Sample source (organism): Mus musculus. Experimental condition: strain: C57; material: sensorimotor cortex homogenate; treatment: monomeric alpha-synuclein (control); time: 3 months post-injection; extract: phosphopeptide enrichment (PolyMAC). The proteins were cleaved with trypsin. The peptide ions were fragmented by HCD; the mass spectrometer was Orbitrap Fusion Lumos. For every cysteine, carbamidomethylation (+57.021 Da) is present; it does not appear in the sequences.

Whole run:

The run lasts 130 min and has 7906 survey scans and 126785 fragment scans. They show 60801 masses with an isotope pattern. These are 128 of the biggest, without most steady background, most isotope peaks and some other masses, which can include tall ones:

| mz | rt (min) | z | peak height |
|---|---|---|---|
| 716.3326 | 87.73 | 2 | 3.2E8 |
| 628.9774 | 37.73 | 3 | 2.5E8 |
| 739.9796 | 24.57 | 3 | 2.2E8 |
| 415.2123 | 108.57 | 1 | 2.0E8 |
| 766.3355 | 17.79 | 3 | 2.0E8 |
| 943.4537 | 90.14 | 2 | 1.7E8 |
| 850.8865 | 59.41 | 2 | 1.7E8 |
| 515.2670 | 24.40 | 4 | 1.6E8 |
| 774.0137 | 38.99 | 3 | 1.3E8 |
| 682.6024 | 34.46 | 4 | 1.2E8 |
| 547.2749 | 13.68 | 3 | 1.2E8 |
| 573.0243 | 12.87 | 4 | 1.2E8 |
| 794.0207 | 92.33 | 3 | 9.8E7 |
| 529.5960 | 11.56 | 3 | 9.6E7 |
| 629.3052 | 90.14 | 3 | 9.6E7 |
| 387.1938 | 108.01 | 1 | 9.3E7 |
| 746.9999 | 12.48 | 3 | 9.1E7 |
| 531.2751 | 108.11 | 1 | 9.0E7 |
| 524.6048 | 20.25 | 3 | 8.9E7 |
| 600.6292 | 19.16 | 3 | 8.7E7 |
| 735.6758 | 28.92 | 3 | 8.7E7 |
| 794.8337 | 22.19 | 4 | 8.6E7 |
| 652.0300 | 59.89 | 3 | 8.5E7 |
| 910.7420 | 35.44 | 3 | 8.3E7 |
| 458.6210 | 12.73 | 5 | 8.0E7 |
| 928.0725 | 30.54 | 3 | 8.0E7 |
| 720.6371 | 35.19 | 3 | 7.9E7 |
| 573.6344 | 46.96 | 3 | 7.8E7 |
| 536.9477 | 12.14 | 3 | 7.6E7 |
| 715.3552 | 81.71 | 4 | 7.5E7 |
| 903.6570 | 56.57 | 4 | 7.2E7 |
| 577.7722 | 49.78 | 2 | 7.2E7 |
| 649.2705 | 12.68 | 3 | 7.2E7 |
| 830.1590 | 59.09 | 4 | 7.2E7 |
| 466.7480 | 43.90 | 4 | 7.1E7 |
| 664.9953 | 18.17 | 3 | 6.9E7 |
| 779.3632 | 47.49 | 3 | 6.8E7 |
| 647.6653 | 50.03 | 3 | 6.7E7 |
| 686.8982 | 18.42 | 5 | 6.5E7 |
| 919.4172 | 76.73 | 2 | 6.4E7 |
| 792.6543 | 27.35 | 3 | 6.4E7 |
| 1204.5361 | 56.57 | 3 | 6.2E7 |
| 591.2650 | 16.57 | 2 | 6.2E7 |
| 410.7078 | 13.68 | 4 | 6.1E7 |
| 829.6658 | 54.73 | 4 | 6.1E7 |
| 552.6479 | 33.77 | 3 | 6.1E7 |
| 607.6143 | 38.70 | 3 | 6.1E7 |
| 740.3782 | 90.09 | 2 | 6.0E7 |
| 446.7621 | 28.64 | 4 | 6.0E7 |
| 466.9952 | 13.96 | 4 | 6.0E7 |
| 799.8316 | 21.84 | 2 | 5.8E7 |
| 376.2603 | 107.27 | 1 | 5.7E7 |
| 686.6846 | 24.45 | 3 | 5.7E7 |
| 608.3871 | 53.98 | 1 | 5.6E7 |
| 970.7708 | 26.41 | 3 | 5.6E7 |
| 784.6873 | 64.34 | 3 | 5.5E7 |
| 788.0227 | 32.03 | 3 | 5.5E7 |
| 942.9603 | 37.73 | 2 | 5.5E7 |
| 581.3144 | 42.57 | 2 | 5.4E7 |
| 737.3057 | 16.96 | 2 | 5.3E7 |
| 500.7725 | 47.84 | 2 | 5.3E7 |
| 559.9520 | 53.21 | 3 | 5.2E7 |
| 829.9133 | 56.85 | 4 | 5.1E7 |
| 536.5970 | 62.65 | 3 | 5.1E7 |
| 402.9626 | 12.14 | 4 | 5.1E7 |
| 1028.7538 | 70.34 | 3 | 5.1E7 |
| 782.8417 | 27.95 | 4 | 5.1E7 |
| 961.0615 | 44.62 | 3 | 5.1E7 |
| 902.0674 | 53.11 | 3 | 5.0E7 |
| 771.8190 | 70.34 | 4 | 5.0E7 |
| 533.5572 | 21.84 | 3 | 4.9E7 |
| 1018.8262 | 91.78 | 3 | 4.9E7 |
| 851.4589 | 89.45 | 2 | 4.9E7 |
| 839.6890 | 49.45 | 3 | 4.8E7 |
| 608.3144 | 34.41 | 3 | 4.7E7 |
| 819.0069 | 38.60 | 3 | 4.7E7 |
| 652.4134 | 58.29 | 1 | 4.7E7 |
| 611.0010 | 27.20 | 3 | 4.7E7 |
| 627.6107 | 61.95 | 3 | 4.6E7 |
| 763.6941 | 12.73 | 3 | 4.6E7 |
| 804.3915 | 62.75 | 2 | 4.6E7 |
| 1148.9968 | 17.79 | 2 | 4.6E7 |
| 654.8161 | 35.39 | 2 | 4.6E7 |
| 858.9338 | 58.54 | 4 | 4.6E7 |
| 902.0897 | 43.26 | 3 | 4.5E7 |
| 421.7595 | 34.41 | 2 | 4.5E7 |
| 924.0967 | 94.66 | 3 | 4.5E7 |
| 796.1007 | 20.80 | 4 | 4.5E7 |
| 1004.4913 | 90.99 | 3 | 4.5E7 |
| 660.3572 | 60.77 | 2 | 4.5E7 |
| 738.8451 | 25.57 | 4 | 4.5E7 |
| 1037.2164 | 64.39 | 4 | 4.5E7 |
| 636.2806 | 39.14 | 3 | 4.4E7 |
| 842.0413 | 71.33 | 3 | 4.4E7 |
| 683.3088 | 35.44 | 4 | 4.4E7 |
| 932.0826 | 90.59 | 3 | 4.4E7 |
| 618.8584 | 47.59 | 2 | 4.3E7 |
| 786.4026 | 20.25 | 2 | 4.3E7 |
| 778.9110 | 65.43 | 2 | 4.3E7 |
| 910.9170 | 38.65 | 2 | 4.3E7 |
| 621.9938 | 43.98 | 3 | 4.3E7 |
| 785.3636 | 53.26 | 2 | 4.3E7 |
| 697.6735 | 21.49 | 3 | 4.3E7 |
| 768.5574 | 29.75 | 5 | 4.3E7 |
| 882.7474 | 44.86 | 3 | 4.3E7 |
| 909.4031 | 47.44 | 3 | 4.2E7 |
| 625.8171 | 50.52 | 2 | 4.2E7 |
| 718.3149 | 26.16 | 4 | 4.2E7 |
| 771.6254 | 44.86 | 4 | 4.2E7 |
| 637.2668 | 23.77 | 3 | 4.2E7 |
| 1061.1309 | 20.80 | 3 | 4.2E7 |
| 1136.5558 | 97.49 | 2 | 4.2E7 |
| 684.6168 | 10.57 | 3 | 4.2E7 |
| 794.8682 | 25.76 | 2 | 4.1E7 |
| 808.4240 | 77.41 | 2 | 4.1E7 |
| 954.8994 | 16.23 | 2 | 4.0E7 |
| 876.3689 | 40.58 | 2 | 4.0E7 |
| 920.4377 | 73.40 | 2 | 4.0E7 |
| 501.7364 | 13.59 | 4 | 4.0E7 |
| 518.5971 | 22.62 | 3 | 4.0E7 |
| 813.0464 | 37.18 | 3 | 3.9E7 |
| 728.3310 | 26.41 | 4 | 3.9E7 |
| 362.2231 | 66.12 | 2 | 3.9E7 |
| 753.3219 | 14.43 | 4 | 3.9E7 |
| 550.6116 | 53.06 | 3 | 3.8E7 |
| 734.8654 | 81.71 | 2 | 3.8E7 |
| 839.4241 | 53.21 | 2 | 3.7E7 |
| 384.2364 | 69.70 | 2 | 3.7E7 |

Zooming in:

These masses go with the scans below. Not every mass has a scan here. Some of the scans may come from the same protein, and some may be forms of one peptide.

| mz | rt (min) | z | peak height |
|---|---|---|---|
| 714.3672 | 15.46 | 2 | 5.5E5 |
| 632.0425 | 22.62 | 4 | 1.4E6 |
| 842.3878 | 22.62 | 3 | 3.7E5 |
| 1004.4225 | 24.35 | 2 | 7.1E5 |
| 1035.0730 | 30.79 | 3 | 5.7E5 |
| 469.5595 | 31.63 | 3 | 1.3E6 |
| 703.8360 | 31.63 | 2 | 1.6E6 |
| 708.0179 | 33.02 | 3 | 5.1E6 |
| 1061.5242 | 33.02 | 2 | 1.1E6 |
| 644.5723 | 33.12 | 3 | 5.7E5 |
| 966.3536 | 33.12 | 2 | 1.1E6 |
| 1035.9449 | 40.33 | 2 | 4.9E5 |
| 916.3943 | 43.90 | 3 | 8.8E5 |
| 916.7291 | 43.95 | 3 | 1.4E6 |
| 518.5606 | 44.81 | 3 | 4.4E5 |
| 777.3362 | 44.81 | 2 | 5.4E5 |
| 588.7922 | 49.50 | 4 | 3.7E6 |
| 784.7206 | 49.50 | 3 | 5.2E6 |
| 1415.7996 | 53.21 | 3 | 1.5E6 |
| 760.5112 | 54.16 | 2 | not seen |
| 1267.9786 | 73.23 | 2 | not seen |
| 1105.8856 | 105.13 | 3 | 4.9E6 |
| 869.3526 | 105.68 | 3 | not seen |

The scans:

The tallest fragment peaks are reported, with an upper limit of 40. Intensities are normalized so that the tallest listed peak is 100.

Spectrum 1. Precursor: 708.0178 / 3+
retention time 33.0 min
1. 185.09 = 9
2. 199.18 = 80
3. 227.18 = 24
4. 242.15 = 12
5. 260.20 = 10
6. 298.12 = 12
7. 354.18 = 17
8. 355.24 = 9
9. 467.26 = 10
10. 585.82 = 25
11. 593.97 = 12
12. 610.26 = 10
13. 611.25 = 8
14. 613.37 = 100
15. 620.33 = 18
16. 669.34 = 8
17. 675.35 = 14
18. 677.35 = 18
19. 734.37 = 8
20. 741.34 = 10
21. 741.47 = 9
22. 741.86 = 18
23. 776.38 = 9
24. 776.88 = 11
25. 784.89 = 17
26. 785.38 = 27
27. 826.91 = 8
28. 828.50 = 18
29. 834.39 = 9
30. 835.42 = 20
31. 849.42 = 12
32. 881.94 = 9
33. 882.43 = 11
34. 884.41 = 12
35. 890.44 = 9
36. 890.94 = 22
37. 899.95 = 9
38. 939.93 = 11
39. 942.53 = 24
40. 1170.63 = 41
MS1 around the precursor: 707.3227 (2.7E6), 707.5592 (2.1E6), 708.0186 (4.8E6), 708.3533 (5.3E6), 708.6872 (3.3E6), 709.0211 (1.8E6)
Labelled peaks: 260.20 y2 +IK; 613.37 y5 +PQQ; 741.47 y6 +K; 828.50 y7 +S; 942.53 y8 +N; 1170.63 y10 +PM; 585.82 y10 2+; 884.41 y15 2+; 227.18 b2 +LL; 355.24 b3 +Q; 620.33 y11-H3PO4 2+; 677.35 y12-H3PO4 2+; 734.37 y13-H3PO4 2+; 784.89 y14-H3PO4 2+; 835.42 y15-H3PO4 2+; 939.93 y16-NH3 2+; 199.18 a2; 242.15 LQ internal; 354.18 PQQ internal; 467.26 PQQI internal
What it could be: {"LLQTTNNS[Phospho]PMNSKPQQIK": 0.99}
Protein: GTP-binding protein 1 (Gtpbp1, O08582)

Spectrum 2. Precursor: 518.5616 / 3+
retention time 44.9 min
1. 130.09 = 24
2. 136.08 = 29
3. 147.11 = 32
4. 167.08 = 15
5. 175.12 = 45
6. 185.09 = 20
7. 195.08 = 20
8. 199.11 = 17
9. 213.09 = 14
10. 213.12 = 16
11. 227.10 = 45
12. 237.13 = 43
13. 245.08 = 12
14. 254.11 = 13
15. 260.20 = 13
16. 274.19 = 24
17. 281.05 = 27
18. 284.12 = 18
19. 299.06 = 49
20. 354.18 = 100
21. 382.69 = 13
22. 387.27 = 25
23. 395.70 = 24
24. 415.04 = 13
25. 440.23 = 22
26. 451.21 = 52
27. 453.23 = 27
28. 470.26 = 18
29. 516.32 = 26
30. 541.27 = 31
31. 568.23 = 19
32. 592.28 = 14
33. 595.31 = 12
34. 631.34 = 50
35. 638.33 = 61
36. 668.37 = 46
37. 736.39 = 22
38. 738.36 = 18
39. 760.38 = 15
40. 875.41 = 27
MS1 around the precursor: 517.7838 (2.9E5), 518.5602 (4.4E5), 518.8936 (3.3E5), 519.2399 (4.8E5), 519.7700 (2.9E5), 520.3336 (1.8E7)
Labelled peaks: 175.12 y1 +R; 274.19 y2 +V; 387.27 y3 +I; 516.32 y4 +E; 631.34 y5 +D; 760.38 y6 +E; 875.41 y7 +D; 237.13 b2 +HV; 453.23 b4-H3PO4
What it could be: {"HVS[Phospho]FQDEDEIVR": 0.99}
Protein: Sprouty-related, EVH1 domain-containing protein 1 (Spred1, Q924S8)

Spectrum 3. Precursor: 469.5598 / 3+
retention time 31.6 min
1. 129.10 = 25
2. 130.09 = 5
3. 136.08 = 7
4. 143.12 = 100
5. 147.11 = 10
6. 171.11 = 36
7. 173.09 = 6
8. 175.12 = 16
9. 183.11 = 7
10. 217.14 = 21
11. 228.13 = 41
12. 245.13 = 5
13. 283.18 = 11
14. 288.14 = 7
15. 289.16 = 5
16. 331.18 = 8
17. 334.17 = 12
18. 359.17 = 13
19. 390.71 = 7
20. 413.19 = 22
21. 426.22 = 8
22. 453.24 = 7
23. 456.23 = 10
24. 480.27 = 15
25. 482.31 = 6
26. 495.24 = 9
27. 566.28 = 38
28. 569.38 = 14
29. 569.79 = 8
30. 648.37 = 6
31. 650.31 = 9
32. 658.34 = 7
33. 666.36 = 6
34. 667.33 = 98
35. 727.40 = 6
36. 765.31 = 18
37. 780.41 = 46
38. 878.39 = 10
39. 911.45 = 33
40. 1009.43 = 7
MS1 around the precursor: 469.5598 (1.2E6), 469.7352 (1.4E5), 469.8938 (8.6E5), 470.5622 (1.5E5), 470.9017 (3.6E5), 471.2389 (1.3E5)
Labelled peaks: 175.12 y1 +R; 289.16 y2 +N; 426.22 y3 +H; 765.31 y6 +TAS[Phospho]; 878.39 y7 +I; 1009.43 y8 +M; 171.11 b2 +AV; 495.24 y4-H3PO4; 566.28 y5-H3PO4; 667.33 y6-H3PO4; 334.17 y6-H3PO4 2+; 780.41 y7-H3PO4; 390.71 y7-H3PO4 2+; 911.45 y8-H3PO4; 456.23 y8-H3PO4 2+; 569.79 y11-H3PO4 2+; 143.12 a2; 173.09 TA internal; 217.14 MI-CO internal; 228.13 VAG internal; 245.13 MI internal; 288.14 GVM internal; 359.17 AGVM internal
What it could be: {"AVAGVMITAS[Phospho]HNR": 0.98}
Protein: Glucose 1,6-bisphosphate synthase (Pgm2l1, Q8CAA7)

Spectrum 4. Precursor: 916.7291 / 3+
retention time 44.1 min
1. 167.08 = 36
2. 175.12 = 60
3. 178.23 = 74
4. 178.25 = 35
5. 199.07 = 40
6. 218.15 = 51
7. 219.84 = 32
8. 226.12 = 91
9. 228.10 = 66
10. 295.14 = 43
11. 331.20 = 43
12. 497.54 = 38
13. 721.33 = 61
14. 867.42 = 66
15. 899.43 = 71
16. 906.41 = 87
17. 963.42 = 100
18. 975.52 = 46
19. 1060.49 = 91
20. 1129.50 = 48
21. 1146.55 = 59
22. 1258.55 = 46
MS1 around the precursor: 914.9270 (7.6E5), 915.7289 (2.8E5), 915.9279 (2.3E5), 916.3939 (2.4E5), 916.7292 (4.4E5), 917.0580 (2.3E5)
Labelled peaks: 218.15 y2 +AK; 721.33 y6; 906.41 y8 +GQ; 963.42 y9 +G; 1060.49 y10 +P; 1129.50 y11-H3PO4; 1258.55 y12-H3PO4; 199.07 b2-NH3; 295.14 b3-H2O; 226.12 PQ internal
What it could be: {"QSPQSASLTFGEGTES[Phospho]PGGQSCQQAK selected as M+1": 0.85}
Protein: FERM, ARHGEF and pleckstrin domain-containing protein 1 (Farp1, F8VPU2)

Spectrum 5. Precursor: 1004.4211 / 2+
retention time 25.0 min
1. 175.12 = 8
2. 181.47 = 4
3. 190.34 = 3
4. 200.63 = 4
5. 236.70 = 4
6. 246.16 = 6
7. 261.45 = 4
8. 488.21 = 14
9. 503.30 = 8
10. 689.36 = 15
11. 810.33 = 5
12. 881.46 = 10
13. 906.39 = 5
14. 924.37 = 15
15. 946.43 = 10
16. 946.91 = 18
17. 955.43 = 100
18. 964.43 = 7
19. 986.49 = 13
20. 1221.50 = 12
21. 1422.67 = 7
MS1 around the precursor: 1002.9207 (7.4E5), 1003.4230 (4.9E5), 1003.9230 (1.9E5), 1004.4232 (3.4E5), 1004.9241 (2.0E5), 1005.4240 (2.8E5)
Labelled peaks: 175.12 y1 +R; 246.16 y2 +A; 503.30 y4 +KE; 689.36 y6 +GE; 488.21 b4; 924.37 b8; 986.49 y9-H3PO4; 1422.67 y13-H3PO4; 1221.50 b11-H3PO4; 955.43 p-H3PO4 2+
What it could be: {"RDTDAYSDLS[Phospho]DGEKEAR": 0.90}
Protein: Protein FAM131B (Fam131b, Q3TY60)

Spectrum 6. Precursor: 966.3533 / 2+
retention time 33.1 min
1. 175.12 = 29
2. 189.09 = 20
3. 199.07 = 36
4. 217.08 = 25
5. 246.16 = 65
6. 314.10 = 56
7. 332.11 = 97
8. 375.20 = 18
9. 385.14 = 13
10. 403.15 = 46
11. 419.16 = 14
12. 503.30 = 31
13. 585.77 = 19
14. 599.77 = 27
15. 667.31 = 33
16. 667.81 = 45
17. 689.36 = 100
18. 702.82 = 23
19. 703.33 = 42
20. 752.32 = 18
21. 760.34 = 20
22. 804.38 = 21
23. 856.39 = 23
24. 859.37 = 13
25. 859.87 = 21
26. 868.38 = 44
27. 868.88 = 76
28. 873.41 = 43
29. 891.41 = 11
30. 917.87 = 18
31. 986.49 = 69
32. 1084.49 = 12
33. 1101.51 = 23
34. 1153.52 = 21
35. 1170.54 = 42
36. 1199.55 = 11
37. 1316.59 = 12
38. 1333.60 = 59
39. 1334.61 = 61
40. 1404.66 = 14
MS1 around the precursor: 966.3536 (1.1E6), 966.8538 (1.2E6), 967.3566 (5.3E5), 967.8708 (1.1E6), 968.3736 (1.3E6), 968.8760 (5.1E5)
Against scan 5, this peptide measures about 76.14 Da lighter. The peaks in common include scan 5's y1, y2, y4 and y6.
Labelled peaks: 175.12 y1 +R; 246.16 y2 +A; 375.20 y3 +E; 503.30 y4 +K; 689.36 y6 +GE; 804.38 y7 +D; 217.08 b2 +DT; 332.11 b3 +D; 403.15 b4 +A; 873.41 y8-H3PO4; 986.49 y9-H3PO4; 1101.51 y10-H3PO4; 199.07 b2-H2O; 314.10 b3-H2O; 385.14 b4-H2O; 189.09 a2
What it could be: {"DTDAYS[Phospho]DLS[Phospho]DGEKEAR": 0.90, "DTDAY[Phospho]SDLS[Phospho]DGEKEAR": 0.10}
Protein: Protein FAM131B (Fam131b, Q3TY60)

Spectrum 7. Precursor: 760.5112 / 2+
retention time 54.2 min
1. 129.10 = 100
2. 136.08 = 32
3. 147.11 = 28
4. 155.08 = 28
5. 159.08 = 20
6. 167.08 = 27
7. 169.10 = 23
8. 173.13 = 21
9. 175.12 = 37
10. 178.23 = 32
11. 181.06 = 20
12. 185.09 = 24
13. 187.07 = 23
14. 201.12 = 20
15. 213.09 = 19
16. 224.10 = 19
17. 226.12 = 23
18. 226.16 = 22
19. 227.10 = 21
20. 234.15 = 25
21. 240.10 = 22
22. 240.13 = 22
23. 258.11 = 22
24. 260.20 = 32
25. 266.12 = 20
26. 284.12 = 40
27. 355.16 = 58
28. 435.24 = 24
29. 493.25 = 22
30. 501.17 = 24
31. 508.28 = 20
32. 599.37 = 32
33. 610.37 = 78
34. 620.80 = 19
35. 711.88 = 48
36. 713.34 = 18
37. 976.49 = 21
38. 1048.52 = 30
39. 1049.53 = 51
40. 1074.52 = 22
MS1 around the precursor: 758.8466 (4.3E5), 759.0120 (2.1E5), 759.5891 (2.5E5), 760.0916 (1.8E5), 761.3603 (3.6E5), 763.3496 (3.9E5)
Labelled peaks: 175.12 y1 +R; 226.16 b2 +KP
What it could be: {"KPAKPLLSKIRLR": 0.60}
Protein: Histone-lysine N-methyltransferase KMT5B (Kmt5b, Q3U8K7), if the peptide is right

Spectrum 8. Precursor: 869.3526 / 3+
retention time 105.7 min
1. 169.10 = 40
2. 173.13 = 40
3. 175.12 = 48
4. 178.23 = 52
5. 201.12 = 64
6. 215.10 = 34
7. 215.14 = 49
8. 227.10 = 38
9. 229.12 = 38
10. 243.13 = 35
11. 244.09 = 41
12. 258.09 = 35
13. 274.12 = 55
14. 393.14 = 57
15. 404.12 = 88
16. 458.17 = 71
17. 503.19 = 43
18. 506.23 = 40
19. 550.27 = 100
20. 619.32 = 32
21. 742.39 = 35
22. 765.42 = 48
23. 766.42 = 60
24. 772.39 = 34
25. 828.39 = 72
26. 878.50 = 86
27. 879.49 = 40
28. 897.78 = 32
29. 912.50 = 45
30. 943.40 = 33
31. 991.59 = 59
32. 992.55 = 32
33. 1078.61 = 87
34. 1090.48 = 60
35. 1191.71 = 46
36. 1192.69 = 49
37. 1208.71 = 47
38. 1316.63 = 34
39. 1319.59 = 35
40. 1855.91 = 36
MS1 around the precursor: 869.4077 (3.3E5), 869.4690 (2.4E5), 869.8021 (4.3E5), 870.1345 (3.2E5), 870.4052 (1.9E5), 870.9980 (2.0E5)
Labelled peaks: 175.12 y1 +R; 550.27 y6; 828.39 y8 +MF; 943.40 y9 +D; 1090.48 y10 +F; 244.09 b3 +EGG
What it could be: {"EGGSGS[Phospho]PSFSSPMDIFDMFFGGGGR": 0.35, "EGGSGSPSFSS[Phospho]PMDIFDMFFGGGGR": 0.25, "EGGSGSPSFS[Phospho]SPMDIFDMFFGGGGR": 0.10, "EGGSGSPS[Phospho]FSSPMDIFDMFFGGGGR": 0.10}
Protein: DnaJ homolog subfamily A member 4 (Dnaja4, Q9JMC3)
Probably mixed in: IEKELEAVCQDVLSLLDNYLIK [z=3] - 243.13 b2; 742.39 b6; 765.42 y6; 878.50 y7; 912.50 b8; 1078.61 y9

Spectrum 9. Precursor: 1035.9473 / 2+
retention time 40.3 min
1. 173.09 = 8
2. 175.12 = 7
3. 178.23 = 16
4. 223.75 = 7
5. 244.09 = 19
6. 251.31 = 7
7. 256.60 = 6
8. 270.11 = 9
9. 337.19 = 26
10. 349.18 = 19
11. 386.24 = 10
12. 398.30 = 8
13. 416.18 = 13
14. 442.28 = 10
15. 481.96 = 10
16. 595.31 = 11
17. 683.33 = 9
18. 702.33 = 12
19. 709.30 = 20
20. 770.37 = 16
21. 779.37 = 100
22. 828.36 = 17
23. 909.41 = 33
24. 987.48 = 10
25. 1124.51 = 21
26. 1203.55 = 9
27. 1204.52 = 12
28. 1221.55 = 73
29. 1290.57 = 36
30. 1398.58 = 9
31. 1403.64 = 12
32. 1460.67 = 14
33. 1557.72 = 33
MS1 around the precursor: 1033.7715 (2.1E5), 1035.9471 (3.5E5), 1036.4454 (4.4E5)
Labelled peaks: 175.12 y1 +R; 349.18 y3 +SS; 709.30 y6 +CAE; 909.41 y8 +SL; 1124.51 y10 +SQ; 1221.55 y11 +P; 828.36 y15 2+; 173.09 b2 +TA; 416.18 b4 +QD; 683.33 b7 +PGI; 1203.55 y11-H2O; 1204.52 y11-NH3; 1290.57 y12-H3PO4; 1403.64 y13-H3PO4; 702.33 y13-H3PO4 2+; 1460.67 y14-H3PO4; 1557.72 y15-H3PO4; 779.37 y15-H3PO4 2+; 244.09 QD internal; 270.11 DPG internal
What it could be: {"TAQDPGIS[Phospho]PSQSLCAESSR": 0.98}
Protein: Cerebral cavernous malformations protein 2 homolog (Ccm2, Q8K2Y9)

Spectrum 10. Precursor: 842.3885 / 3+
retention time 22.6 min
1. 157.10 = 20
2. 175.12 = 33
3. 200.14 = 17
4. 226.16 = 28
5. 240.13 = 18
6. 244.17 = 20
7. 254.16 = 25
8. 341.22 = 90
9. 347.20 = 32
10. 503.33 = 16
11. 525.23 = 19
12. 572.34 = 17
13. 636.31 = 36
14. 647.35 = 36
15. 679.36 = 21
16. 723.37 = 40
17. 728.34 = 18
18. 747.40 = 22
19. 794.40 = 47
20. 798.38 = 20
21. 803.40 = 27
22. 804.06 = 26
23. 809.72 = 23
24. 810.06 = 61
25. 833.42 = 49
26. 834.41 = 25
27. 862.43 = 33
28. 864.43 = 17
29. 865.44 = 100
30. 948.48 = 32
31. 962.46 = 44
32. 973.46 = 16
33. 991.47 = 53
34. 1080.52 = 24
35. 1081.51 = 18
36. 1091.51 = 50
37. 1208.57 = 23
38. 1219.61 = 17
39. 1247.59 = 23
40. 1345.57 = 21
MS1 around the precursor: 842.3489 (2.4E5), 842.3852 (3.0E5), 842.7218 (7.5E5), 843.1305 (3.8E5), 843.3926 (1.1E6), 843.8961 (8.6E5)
Labelled peaks: 175.12 y1 +R; 347.20 y3 +TA; 647.35 y6 +GKD; 833.42 y7 +W; 962.46 y8 +E; 1091.51 y9 +E; 1219.61 y10 +K; 254.16 b2 +RP; 864.43 b8-H3PO4; 1208.57 b11-H3PO4; 809.72 p-H3PO4 3+; 810.06 p-H3PO4 3+ isotope
What it could be: {"RPQANS[Phospho]VESEQKEEWGKDTAR": 0.95}
Protein: Serine/threonine-protein kinase MARK1 (Mark1, Q8VHJ5)

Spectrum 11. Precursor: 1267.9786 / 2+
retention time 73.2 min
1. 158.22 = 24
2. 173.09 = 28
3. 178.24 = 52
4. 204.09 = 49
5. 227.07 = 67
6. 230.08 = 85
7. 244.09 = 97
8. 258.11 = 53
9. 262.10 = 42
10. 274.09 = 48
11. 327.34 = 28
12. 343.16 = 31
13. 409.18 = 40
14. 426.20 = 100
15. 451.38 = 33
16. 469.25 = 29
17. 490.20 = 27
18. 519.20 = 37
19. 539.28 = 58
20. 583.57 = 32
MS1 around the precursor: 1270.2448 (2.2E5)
Labelled peaks: 262.10 y2 +EN; 519.20 y5 +EGA; 230.08 b2 +DN; 343.16 b3 +L; 244.09 y2-H2O; 426.20 b4-H2O; 539.28 b5-H2O; 258.11 AGE internal
What it could be: {"DNLTLWTSDS[Phospho]AGEECDAAEGAEN": 0.20, "DNLT[Phospho]LWTSDSAGEECDAAEGAEN": 0.15, "DNLTLWTS[Phospho]DSAGEECDAAEGAEN": 0.15, "DNLTLWT[Phospho]SDSAGEECDAAEGAEN": 0.05}
Protein: 14-3-3 protein theta (Ywhaq, P68254), if the peptide is right

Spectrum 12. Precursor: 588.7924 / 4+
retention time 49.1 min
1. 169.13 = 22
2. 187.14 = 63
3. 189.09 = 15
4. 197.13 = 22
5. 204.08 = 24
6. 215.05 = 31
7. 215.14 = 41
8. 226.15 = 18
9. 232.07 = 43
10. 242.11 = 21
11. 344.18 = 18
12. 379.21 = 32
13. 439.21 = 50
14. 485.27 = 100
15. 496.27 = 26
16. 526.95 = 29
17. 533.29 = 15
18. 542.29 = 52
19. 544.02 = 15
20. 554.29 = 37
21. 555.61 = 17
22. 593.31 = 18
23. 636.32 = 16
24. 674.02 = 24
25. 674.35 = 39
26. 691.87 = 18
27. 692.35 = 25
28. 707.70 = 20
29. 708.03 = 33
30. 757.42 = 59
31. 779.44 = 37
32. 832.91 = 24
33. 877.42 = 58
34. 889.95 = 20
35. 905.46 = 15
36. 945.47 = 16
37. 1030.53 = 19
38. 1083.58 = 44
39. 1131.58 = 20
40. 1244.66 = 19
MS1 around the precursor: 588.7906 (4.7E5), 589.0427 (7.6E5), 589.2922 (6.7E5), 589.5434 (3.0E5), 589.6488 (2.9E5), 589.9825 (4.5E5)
Labelled peaks: 485.27 y5; 877.42 y8 +PKS[Phospho]; 439.21 y8 2+; 832.91 y16 2+; 555.61 y16 3+; 593.31 y17 3+ +L; 636.32 y18 3+ +E; 674.02 y19 3+ +L; 707.70 y20 3+ +T; 232.07 b2 +AC; 554.29 y6-H3PO4; 779.44 y8-H3PO4; 945.47 y18-NH3 2+; 204.08 a2; 242.11 PGS internal; 344.18 TLE internal; 674.35 y19 3+ isotope; 708.03 y20 3+ isotope
What it could be: {"ACTLELGPHQSPALPKS[Phospho]PPGSK": 0.90}
Protein: FERM, ARHGEF and pleckstrin domain-containing protein 1 (Farp1, F8VPU2)

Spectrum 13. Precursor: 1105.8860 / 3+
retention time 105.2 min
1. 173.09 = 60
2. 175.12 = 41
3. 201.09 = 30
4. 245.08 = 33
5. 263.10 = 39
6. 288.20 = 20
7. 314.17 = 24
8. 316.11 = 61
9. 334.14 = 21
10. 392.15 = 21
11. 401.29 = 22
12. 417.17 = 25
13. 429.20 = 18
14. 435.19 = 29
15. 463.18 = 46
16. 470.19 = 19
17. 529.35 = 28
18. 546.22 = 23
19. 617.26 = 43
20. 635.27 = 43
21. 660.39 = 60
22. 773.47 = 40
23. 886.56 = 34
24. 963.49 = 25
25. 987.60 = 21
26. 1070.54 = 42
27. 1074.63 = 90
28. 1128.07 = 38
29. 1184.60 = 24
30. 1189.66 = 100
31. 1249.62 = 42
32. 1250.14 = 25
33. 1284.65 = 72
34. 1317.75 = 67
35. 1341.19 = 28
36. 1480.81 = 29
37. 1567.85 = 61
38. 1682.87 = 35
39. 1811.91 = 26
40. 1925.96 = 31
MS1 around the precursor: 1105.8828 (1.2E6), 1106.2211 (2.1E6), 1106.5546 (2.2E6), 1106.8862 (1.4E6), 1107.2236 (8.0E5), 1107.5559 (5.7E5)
Labelled peaks: 175.12 y1 +R; 288.20 y2 +L; 401.29 y3 +L; 529.35 y4 +Q; 660.39 y5 +M; 773.47 y6 +I; 886.56 y7 +L; 987.60 y8 +T; 1074.63 y9 +S; 1189.66 y10 +D; 1317.75 y11 +K; 1480.81 y12 +Y; 1567.85 y13 +S; 1682.87 y14 +D; 1811.91 y15 +E; 1925.96 y16 +N; 963.49 y16 2+; 1070.54 y18 2+ +TL; 1128.07 y19 2+ +D; 1184.60 y20 2+ +L; 1284.65 y22 2+ +AE; 1341.19 y23 2+ +I; 173.09 b2 +TA; 435.19 b4 +FD; 635.27 b6 +EA; 417.17 b4-H2O; 546.22 b5-H2O; 617.26 b6-H2O; 201.09 EA internal; 245.08 DE internal; 263.10 FD internal; 314.17 EAI internal; 316.11 DEA internal; 334.14 AFD internal; 392.15 FDE internal; 429.20 DEAI internal; 463.18 AFDE internal
What it could be: {"TAFDEAIAELDTLNEDSYKDSTLIMQLLR": 0.99}
Protein: 14-3-3 protein theta (Ywhaq, P68254)

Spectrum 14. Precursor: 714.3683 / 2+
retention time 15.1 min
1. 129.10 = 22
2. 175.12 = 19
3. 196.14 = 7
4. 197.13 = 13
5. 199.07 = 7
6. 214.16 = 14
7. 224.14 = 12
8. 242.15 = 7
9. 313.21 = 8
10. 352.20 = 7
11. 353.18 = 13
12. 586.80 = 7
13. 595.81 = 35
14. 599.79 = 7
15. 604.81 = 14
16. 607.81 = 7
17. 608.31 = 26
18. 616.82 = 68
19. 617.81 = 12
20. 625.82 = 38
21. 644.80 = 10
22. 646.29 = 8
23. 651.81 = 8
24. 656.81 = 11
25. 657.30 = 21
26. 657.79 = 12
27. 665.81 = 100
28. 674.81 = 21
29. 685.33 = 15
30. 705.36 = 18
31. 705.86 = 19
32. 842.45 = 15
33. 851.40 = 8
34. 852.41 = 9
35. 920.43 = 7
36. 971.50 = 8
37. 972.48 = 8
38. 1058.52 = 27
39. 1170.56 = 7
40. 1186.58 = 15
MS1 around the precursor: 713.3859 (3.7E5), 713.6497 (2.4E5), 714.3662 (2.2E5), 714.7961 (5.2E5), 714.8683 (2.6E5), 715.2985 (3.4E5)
Labelled peaks: 175.12 y1 +R; 842.45 y8; 1058.52 y10 +SE; 1186.58 y11 +Q; 242.15 b2 +QL; 224.14 b2-H2O; 352.20 b3-H2O; 353.18 b3-NH3; 214.16 a2; 705.36 p-H2O 2+; 705.86 p-NH3 2+
What it could be: {"QLQSEQPQTAAAR": 0.90}
Protein: V-type proton ATPase subunit H (Atp6v1h, Q8BVE3)

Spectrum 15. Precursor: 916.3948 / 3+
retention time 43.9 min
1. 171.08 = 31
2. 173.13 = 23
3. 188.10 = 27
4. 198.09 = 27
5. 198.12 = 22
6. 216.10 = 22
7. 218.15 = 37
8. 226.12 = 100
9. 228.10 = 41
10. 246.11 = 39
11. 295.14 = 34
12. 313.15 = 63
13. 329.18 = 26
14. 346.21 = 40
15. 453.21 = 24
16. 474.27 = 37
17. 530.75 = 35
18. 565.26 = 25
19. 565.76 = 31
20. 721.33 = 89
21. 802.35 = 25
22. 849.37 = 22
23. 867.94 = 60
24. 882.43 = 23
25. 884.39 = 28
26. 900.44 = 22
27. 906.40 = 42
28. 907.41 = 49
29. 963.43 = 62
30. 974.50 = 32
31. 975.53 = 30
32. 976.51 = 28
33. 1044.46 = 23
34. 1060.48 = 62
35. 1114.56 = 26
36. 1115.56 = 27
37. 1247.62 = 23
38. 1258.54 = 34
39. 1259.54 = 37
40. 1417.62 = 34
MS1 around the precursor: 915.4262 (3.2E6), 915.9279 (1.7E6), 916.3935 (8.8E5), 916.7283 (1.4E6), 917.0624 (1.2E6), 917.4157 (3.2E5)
Labelled peaks: 218.15 y2 +AK; 346.21 y3 +Q; 474.27 y4 +Q; 721.33 y6 +SC; 906.40 y8 +GQ; 963.43 y9 +G; 1060.48 y10 +P; 530.75 y10 2+; 216.10 b2 +QS; 313.15 b3 +P; 900.44 b9; 329.18 y3-NH3; 565.26 y11-H3PO4 2+; 1258.54 y12-H3PO4; 198.09 b2-H2O; 295.14 b3-H2O; 882.43 b9-H2O; 188.10 a2; 198.12 PQ-CO internal; 226.12 PQ internal; 228.10 SAS-H2O internal; 246.11 SAS internal; 565.76 y11-H3PO4 2+ isotope; 1259.54 y12-H3PO4 isotope
What it could be: {"QSPQSASLTFGEGTES[Phospho]PGGQSCQQAK": 0.65, "QSPQSAS[Phospho]LTFGEGTESPGGQSCQQAK": 0.10, "QS[Phospho]PQSASLTFGEGTESPGGQSCQQAK": 0.10, "QSPQS[Phospho]ASLTFGEGTESPGGQSCQQAK": 0.05}
Protein: FERM, ARHGEF and pleckstrin domain-containing protein 1 (Farp1, F8VPU2)

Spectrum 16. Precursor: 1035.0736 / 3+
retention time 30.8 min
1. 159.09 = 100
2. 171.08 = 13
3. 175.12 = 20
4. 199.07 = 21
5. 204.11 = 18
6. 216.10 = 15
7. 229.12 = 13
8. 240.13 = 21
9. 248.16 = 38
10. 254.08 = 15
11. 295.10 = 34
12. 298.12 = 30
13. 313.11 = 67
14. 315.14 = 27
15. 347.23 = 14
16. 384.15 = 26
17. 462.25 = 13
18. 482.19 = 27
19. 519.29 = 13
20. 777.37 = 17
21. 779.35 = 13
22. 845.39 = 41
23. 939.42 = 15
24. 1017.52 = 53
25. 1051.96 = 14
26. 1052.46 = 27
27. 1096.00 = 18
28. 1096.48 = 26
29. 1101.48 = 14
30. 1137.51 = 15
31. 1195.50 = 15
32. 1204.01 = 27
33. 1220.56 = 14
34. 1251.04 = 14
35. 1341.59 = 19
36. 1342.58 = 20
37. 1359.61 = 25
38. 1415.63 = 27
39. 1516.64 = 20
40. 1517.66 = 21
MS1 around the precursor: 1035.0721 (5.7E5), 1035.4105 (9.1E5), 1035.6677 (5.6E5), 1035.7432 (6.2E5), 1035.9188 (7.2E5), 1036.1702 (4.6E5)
Labelled peaks: 175.12 y1 +R; 519.29 y4 +EKS; 777.37 y6 +EE; 1220.56 y10; 1101.48 y9-H2O; 159.09 immonium W
What it could be: {"GEWQS[Phospho]EAQDTMKTGSS[Phospho]TNNNEEEKSR": 0.15, "GEWQS[Phospho]EAQDTMKT[Phospho]GSSTNNNEEEKSR": 0.05, "GEWQSEAQDTMKT[Phospho]GSS[Phospho]TNNNEEEKSR": 0.05, "GEWQSEAQDTMKTGS[Phospho]S[Phospho]TNNNEEEKSR": 0.05}
Protein: Gamma-aminobutyric acid type B receptor subunit 1 (Gabbr1, Q9WV18), if the peptide is right

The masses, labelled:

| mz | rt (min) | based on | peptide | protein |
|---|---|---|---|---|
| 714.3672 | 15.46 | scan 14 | QLQSEQPQTAAAR | Atp6v1h |
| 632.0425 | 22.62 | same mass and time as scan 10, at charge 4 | RPQANS[Phospho]VESEQKEEWGKDTAR | Mark1 |
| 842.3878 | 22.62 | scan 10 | RPQANS[Phospho]VESEQKEEWGKDTAR | Mark1 |
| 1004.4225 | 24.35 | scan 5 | RDTDAYSDLS[Phospho]DGEKEAR | Fam131b |
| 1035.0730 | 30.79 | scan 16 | GEWQS[Phospho]EAQDTMKTGSS[Phospho]TNNNEEEKSR (only a guess) | Gabbr1, if the peptide is right |
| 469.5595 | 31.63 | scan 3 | AVAGVMITAS[Phospho]HNR | Pgm2l1 |
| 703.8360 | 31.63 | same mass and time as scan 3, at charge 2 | AVAGVMITAS[Phospho]HNR | Pgm2l1 |
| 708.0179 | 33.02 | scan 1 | LLQTTNNS[Phospho]PMNSKPQQIK | Gtpbp1 |
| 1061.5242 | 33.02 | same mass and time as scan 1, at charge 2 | LLQTTNNS[Phospho]PMNSKPQQIK | Gtpbp1 |
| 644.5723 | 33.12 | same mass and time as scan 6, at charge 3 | DTDAYS[Phospho]DLS[Phospho]DGEKEAR (site uncertain) | Fam131b |
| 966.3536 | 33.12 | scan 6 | DTDAYS[Phospho]DLS[Phospho]DGEKEAR (site uncertain) | Fam131b |
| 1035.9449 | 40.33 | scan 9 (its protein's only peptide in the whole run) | TAQDPGIS[Phospho]PSQSLCAESSR | Ccm2 (rests on one peptide) |
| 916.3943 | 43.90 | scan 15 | QSPQSASLTFGEGTES[Phospho]PGGQSCQQAK (site uncertain) | Farp1 |
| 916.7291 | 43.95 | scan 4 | QSPQSASLTFGEGTES[Phospho]PGGQSCQQAK selected as M+1 | Farp1 |
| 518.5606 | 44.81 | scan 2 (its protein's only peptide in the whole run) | HVS[Phospho]FQDEDEIVR | Spred1 (rests on one peptide) |
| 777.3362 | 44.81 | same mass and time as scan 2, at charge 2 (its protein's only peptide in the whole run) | HVS[Phospho]FQDEDEIVR | Spred1 (rests on one peptide) |
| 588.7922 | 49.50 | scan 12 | ACTLELGPHQSPALPKS[Phospho]PPGSK | Farp1 |
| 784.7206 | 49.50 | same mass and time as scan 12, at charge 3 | ACTLELGPHQSPALPKS[Phospho]PPGSK | Farp1 |
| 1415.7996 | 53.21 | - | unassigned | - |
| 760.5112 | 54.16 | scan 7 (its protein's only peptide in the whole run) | KPAKPLLSKIRLR (uncertain) | Kmt5b, if the peptide is right (rests on one peptide) |
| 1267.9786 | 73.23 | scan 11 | DNLTLWTSDS[Phospho]AGEECDAAEGAEN (only a guess) | Ywhaq, if the peptide is right |
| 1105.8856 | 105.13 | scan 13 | TAFDEAIAELDTLNEDSYKDSTLIMQLLR | Ywhaq |
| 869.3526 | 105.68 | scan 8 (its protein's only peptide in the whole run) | EGGSGS[Phospho]PSFSSPMDIFDMFFGGGGR (site uncertain) | Dnaja4 (rests on one peptide) |

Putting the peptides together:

- Scans 4, 12 and 15: 2 peptides of FERM, ARHGEF and pleckstrin domain-containing protein 1 (Farp1, F8VPU2). These scans cover residues 388-413 and 417-438 of its 1048 residues.
- Scans 5 and 6: 2 peptides of Protein FAM131B (Fam131b, Q3TY60). These scans cover residues 108-124 of its 332 residues.